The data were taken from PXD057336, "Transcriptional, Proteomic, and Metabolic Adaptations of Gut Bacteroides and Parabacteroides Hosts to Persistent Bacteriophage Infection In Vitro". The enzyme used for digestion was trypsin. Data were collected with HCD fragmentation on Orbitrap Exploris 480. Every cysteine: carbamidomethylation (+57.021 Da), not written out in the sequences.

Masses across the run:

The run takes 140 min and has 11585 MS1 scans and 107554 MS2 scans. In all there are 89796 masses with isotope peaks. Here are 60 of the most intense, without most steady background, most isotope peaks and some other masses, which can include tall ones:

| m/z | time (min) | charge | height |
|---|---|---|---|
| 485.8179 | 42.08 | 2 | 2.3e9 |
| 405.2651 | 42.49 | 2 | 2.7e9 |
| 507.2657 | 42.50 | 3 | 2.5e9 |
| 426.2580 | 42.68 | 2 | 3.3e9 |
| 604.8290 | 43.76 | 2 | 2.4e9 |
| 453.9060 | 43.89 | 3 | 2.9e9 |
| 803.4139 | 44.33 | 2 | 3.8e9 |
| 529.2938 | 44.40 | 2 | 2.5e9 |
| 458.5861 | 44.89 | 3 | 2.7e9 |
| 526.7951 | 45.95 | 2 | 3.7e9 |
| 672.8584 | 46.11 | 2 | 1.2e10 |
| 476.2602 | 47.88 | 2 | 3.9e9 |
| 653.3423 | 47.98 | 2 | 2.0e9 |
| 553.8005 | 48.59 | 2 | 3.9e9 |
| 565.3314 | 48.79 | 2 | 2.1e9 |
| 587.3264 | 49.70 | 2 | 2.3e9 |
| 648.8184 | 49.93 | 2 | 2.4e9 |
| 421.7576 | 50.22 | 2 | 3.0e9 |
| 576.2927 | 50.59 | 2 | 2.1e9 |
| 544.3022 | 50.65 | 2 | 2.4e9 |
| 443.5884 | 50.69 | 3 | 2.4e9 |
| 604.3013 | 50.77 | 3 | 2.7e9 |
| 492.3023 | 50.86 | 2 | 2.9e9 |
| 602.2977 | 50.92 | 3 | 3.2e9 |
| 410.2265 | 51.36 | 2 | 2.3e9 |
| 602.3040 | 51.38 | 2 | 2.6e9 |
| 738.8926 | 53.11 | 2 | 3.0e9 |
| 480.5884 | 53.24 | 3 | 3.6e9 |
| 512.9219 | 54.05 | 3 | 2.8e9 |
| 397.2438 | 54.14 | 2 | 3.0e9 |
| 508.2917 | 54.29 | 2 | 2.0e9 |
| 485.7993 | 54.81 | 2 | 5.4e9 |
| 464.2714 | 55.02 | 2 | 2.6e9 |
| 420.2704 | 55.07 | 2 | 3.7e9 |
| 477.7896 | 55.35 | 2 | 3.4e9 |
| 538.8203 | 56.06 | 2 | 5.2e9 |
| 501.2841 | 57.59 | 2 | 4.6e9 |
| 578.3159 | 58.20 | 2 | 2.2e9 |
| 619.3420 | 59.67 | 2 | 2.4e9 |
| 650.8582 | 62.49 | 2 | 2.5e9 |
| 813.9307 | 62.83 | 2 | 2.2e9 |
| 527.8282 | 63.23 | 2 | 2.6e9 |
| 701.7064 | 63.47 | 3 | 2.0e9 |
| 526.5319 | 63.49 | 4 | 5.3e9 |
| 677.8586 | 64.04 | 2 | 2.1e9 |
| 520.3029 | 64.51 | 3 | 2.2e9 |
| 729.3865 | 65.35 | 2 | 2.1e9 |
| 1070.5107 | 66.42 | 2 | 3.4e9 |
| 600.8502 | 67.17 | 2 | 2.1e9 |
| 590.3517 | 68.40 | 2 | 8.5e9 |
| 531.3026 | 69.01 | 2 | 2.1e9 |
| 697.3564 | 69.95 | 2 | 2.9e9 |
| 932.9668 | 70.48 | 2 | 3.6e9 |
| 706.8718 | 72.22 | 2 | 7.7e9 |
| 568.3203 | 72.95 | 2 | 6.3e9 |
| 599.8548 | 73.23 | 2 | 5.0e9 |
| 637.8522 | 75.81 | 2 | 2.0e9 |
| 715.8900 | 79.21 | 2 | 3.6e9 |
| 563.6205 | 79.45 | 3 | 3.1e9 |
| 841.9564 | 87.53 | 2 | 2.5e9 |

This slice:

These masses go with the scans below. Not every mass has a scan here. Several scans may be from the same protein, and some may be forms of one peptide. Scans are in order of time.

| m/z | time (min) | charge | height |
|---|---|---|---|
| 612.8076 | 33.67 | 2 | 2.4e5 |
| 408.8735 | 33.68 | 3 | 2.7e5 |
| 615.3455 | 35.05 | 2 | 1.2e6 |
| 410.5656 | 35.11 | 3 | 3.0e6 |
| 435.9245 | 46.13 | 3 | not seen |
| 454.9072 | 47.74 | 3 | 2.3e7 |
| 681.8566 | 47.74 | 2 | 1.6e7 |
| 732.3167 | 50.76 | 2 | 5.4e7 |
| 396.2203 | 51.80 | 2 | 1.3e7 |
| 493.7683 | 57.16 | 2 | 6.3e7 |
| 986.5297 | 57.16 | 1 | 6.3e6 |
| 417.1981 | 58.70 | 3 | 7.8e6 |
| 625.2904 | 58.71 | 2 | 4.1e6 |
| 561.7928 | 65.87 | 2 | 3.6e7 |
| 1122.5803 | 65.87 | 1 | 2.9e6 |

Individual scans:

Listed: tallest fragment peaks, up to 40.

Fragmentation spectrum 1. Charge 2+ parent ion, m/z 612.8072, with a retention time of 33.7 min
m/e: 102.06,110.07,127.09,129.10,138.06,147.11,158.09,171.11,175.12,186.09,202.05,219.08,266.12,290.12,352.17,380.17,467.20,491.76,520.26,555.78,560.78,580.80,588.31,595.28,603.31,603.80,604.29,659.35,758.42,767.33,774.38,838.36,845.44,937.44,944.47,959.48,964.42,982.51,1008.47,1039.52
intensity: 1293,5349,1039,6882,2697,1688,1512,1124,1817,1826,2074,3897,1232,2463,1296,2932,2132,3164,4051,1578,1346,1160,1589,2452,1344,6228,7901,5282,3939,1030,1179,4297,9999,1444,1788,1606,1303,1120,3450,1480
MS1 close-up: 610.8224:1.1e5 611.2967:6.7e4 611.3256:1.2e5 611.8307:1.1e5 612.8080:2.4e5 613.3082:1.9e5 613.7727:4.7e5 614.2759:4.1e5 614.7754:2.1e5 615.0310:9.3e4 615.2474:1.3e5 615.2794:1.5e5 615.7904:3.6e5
Proposed sequence: NAGHSVAAEVNR
ID confidence: high, 99%
Not ruled out: nothing close
Annotation: imm E at 102.06, imm H at 110.07, a2 at 158.09, VA internal at 171.11, y1 at 175.12, b2 at 186.09, AGH internal at 266.12, a4 at 352.17, b4 at 380.17, b5 at 467.20, y9^2 at 491.76, y10^2 at 520.26, y11^2 at 555.78, y5 at 588.31, p-H2O^2 at 603.80, p-NH3^2 at 604.29, y6 at 659.35, y7 at 758.42, y8 at 845.44, y9 at 982.51, y10 at 1039.52
Likely interfering peptide: AM[Oxidation]AVASEQEM[Oxidation]K, charge 2, m/z 613.77; its peaks: y1 at 147.11, b2 at 219.08, b3 at 290.12, y6 at 767.33, y7 at 838.36, y9 at 1008.47

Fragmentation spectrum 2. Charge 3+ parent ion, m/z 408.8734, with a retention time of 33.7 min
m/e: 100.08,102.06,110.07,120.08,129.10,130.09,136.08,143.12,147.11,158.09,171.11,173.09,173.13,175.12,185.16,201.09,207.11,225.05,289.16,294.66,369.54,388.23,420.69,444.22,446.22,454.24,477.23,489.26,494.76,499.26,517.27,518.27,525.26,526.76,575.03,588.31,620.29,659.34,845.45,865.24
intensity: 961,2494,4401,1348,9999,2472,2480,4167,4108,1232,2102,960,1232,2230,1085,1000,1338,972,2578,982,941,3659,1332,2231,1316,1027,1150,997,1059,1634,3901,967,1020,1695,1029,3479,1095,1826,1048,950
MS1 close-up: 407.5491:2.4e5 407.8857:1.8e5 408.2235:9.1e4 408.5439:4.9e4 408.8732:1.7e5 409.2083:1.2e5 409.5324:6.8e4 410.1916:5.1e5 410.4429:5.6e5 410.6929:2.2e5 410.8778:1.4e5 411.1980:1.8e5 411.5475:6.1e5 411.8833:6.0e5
The same neutral mass as scan 1, at another charge and at about the same time. Shared peaks include scan 1's y1, y5, y6 and y8.
Proposed sequence: NAGHSVAAEVNR
ID confidence: high, 99%
Not ruled out: nothing close
Annotation: imm E at 102.06, imm H at 110.07, a2 at 158.09, y1 at 175.12, y2 at 289.16, y5^2 at 294.66, y3 at 388.23, y4-H2O at 499.26, y4 at 517.27, y5 at 588.31, b7-NH3 at 620.29, y6 at 659.34, y8 at 845.45

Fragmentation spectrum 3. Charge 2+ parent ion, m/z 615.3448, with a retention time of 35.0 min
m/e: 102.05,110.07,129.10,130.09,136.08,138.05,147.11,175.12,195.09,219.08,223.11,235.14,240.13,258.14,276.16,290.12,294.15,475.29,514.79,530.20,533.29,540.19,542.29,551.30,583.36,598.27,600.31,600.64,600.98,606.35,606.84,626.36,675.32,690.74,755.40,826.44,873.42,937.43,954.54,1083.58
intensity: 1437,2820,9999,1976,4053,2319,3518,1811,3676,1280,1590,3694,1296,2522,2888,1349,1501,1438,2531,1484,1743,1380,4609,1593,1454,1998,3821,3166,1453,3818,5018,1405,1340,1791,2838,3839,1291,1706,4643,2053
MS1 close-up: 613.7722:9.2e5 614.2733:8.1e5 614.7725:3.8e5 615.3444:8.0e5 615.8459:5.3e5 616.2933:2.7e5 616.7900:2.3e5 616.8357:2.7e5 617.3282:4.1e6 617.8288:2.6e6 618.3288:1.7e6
Proposed sequence: NRLIEEAKEK
ID confidence: high, 98%
Not ruled out: nothing close
Annotation: imm E at 102.05, y1-H2O at 129.10, y1-NH3 at 130.09, y1 at 147.11, y2-H2O at 258.14, y2 at 276.16, y5-NH3^2 at 294.15, y4 at 475.29, b9-H2O^2 at 533.29, b9^2 at 542.29, p-H2O^2 at 606.35, p-NH3^2 at 606.84, b5 at 626.36, b6 at 755.40, b7 at 826.44, b8 at 954.54, b9 at 1083.58

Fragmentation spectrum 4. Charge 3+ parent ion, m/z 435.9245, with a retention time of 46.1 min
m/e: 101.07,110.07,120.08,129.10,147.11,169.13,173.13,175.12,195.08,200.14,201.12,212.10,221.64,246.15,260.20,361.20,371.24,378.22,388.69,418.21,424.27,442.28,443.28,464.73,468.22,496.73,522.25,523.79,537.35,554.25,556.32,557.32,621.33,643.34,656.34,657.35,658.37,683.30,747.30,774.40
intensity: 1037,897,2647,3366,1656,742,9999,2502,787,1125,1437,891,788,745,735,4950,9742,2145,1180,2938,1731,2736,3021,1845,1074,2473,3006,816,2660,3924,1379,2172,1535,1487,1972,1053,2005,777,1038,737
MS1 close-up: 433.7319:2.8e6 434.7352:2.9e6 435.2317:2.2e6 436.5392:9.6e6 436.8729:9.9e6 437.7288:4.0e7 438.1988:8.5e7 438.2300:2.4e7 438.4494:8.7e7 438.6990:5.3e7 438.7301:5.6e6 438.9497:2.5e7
Proposed sequence: RPGILISGHDLK
ID confidence: fairly high, 90%
Not ruled out: nothing close
Annotation: imm H at 110.07, y1-H2O at 129.10, y1 at 147.11, y2 at 260.20, b4 at 424.27, b10^2 at 523.79, b5 at 537.35, y6 at 656.34

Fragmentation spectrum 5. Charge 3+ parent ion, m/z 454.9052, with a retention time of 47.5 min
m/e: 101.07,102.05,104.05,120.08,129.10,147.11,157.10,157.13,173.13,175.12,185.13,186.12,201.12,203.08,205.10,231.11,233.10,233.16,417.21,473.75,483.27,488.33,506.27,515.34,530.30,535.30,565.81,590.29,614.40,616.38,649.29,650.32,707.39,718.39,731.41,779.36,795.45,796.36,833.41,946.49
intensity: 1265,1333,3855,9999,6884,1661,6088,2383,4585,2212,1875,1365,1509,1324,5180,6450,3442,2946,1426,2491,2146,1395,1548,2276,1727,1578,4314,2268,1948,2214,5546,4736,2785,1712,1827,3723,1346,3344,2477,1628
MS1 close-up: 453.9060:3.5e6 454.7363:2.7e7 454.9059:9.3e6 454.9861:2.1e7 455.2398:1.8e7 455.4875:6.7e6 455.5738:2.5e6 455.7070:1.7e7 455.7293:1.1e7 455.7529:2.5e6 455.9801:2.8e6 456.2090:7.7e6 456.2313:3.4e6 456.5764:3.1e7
Proposed sequence: TMALLDKANTER
ID confidence: high, 99%
Not ruled out: nothing close
Annotation: imm E at 102.05, imm M at 104.05, y1 at 175.12, a2 at 205.10, b2 at 233.10, y8^2 at 473.75, b5 at 530.30, y10^2 at 565.81, y5 at 590.29, y6 at 718.39, y7 at 833.41, y8 at 946.49

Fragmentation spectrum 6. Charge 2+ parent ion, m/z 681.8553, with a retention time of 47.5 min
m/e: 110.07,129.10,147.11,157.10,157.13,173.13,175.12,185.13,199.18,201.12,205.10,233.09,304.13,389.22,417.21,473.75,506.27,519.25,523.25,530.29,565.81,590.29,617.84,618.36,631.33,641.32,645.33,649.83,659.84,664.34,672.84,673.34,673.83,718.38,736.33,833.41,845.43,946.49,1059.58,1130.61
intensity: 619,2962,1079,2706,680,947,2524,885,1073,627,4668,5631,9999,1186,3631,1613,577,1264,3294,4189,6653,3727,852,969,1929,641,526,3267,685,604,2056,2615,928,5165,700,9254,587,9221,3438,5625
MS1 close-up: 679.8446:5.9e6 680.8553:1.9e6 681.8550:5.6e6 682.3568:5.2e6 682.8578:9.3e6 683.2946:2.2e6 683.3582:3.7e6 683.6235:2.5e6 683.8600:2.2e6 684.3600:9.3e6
The same neutral mass as scan 5, at another charge and at about the same time. Shared peaks include that scan's b2, y1, y5, y6, y7, y8, y8^2 and y10^2.
Proposed sequence: TMALLDKANTER
ID confidence: high, 99%
Not ruled out: nothing close
Annotation: AL-CO internal at 157.13, y1 at 175.12, AL internal at 185.13, a2 at 205.10, b2 at 233.09, b3 at 304.13, a4 at 389.22, b4 at 417.21, y8^2 at 473.75, y4 at 519.25, y10^2 at 565.81, y5 at 590.29, y11^2 at 631.33, b6 at 645.33, p-NH3^2 at 673.34, y6 at 718.38, y7 at 833.41, y8 at 946.49, y9 at 1059.58, y10 at 1130.61

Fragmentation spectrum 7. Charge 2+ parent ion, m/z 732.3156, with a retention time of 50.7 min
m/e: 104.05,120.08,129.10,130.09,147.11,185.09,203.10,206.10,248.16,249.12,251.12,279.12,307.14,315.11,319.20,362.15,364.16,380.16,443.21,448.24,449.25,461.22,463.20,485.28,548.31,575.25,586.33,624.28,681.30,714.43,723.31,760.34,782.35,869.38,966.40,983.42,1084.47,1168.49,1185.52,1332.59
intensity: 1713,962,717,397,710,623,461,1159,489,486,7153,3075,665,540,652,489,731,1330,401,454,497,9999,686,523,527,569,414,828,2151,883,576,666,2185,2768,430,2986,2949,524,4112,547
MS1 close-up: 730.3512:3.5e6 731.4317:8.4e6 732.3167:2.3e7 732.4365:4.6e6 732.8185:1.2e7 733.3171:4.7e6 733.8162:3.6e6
Proposed sequence: MFTTNSTGYPGCK
ID confidence: high, 99%
Not ruled out: nothing close
Annotation: imm M at 104.05, imm F at 120.08, y1-H2O at 129.10, y1-NH3 at 130.09, y1 at 147.11, TT-H2O internal at 185.09, TT internal at 203.10, FT internal at 249.12, a2 at 251.12, b2 at 279.12, y2 at 307.14, PGC internal at 315.11, b3-H2O at 362.15, y3 at 364.16, b3 at 380.16, y4-H2O at 443.21, y4 at 461.22, b4-H2O at 463.20, y5 at 624.28, y6 at 681.30, p-H2O^2 at 723.31, y7 at 782.35, y8 at 869.38, y9-NH3 at 966.40, y9 at 983.42, y10 at 1084.47, y11-NH3 at 1168.49, y11 at 1185.52, y12 at 1332.59

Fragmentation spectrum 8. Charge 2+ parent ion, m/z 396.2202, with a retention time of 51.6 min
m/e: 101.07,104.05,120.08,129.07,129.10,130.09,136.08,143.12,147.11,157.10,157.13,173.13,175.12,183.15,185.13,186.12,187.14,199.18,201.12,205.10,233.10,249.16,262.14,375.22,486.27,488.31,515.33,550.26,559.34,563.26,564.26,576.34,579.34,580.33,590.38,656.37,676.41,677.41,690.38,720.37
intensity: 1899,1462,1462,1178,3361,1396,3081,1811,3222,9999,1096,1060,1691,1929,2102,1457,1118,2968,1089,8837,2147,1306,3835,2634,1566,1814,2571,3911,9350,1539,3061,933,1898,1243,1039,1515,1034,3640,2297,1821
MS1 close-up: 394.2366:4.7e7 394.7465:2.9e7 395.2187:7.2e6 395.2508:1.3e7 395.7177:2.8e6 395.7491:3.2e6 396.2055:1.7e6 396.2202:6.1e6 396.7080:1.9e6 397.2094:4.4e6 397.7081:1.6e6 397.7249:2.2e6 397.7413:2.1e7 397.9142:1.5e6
Relative to scan 5, the neutral mass is about 571.27 Da lighter. Shared peaks include scan 5's b2. Shifted by that mass: scan 5's y6 to 147.11 (y1 here), y7 to 262.14 (y2 here), y8 to 375.22 (y3 here).
Proposed sequence: TMALLDK
ID confidence: high, 99%
Not ruled out: nothing close
Annotation: imm M at 104.05, y1-H2O at 129.10, y1-NH3 at 130.09, y1 at 147.11, a2 at 205.10, b2 at 233.10, y2 at 262.14, y3 at 375.22, y4 at 488.31, y5 at 559.34, y6 at 690.38

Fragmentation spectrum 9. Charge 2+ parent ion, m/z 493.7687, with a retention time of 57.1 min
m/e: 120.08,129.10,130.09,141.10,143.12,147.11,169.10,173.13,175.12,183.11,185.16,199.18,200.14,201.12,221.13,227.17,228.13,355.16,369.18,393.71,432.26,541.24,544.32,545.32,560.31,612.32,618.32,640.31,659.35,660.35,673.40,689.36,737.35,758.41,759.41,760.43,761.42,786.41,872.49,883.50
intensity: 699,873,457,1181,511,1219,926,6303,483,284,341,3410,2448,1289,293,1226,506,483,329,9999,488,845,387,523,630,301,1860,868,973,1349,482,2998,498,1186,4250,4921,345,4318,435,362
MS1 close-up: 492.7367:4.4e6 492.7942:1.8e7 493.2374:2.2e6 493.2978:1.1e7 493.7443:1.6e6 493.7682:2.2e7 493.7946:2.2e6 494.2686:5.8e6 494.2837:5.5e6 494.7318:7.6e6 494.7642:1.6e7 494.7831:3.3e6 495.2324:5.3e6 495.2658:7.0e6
Proposed sequence: SLPAGEWVK
ID confidence: high, 99%
Not ruled out: nothing close
Annotation: y1-H2O at 129.10, y1-NH3 at 130.09, PA-CO internal at 141.10, y1 at 147.11, PA internal at 169.10, a2 at 173.13, b2-H2O at 183.11, b2 at 201.12, PAGE internal at 355.16, y7^2 at 393.71, y3 at 432.26, PAGEW internal at 541.24, y5 at 618.32, PAGEWV internal at 640.31, y6 at 689.36, y7 at 786.41

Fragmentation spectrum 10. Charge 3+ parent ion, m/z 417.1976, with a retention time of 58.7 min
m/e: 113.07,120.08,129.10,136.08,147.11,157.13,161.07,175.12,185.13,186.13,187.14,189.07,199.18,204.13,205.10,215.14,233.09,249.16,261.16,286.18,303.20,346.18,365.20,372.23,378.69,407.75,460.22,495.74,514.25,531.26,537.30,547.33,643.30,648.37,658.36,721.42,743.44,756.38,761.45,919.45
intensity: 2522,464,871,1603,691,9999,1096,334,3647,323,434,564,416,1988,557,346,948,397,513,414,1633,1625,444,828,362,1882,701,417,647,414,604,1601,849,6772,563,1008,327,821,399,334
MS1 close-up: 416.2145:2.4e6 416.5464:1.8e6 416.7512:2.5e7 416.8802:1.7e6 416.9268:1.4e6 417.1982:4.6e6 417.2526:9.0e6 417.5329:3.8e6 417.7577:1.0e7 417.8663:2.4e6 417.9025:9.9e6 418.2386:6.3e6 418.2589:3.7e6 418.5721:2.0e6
Proposed sequence: GMAAYLEHAMR
ID confidence: high, 99%
Not ruled out: nothing close
Annotation: imm Y at 136.08, a2 at 161.07, y1 at 175.12, b2 at 189.07, y6^2 at 378.69, y7^2 at 460.22, y8^2 at 495.74, y4 at 514.25, y9^2 at 531.26, y5 at 643.30, y6 at 756.38, y7 at 919.45

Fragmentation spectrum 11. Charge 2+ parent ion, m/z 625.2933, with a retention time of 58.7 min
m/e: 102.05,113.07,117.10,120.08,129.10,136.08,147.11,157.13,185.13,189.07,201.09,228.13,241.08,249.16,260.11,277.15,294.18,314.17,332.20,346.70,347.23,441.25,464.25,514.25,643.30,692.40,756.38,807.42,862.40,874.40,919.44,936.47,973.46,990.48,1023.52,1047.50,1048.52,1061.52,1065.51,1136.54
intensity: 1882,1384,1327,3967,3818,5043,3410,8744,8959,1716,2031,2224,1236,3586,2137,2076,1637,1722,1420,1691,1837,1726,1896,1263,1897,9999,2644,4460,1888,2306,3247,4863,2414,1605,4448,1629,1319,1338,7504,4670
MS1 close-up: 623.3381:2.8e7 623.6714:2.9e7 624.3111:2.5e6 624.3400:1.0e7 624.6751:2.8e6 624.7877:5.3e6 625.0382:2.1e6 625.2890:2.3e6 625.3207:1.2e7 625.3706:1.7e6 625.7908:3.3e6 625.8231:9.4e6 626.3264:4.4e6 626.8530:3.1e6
Same neutral mass as scan 10, in a different charge state and at about the same time. The peaks in common include scan 10's b2, y4, y5, y6 and y7.
Proposed sequence: GMAAYLEHAMR
ID confidence: high, 99%
Not ruled out: nothing close
Annotation: imm E at 102.05, imm Y at 136.08, b2 at 189.07, b3 at 260.11, y4 at 514.25, y5 at 643.30, y6 at 756.38, y7 at 919.44, y8 at 990.48, y9 at 1061.52
Likely interfering peptide: LAEEDPTFTVK, charge 2, m/z 625.32; its peaks: y1 at 147.11, b2 at 185.13, b3 at 314.17, y6 at 692.40, y7 at 807.42, y8 at 936.47, y9 at 1065.51, y10 at 1136.54

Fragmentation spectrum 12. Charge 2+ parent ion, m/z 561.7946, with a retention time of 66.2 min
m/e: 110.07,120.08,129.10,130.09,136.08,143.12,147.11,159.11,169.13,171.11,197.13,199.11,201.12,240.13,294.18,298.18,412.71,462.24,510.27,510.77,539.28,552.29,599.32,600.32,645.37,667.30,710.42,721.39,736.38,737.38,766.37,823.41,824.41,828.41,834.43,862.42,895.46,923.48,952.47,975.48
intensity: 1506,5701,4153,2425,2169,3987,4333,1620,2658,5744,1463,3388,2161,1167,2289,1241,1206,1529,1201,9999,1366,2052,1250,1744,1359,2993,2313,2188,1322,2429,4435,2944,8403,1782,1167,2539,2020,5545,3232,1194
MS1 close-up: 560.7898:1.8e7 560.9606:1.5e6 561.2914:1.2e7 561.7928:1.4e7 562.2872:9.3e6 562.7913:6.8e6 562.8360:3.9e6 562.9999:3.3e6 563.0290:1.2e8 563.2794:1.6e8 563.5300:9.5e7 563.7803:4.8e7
Proposed sequence: GISVVTDEFR
ID confidence: fairly high, 90%
Not ruled out: nothing close
Annotation: imm F at 120.08, a2 at 143.12, b2 at 171.11, b3-H2O at 240.13, y5 at 667.30, y6 at 766.37, y8 at 952.47

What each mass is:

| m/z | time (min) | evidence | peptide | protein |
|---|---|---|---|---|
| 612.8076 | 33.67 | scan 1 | NAGHSVAAEVNR | a variant or close relative of hcp |
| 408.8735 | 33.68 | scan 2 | NAGHSVAAEVNR | a variant or close relative of hcp |
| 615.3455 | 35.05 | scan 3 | NRLIEEAKEK | hcp |
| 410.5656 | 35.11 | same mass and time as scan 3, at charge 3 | NRLIEEAKEK | hcp |
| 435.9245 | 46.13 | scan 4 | RPGILISGHDLK | hcp |
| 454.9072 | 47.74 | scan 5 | TMALLDKANTER | hcp |
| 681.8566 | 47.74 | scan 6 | TMALLDKANTER | hcp |
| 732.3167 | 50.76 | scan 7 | MFTTNSTGYPGCK | hcp |
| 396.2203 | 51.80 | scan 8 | TMALLDK | hcp |
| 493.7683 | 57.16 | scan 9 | SLPAGEWVK | hcp |
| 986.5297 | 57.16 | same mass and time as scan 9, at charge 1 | SLPAGEWVK | hcp |
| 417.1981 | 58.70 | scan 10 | GMAAYLEHAMR | hcp |
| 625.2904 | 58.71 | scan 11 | GMAAYLEHAMR | hcp |
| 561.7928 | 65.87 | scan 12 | GISVVTDEFR | hcp |
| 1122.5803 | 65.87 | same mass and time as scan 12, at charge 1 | GISVVTDEFR | hcp |

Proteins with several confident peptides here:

- Scans 1, 2, 3, 4, 5, 6, 7, 8, 9, 10, 11 and 12: 9 peptides of Hydroxylamine reductase (hcp, A0A6N2UY24, Bacteroides intestinalis) or of its close relatives.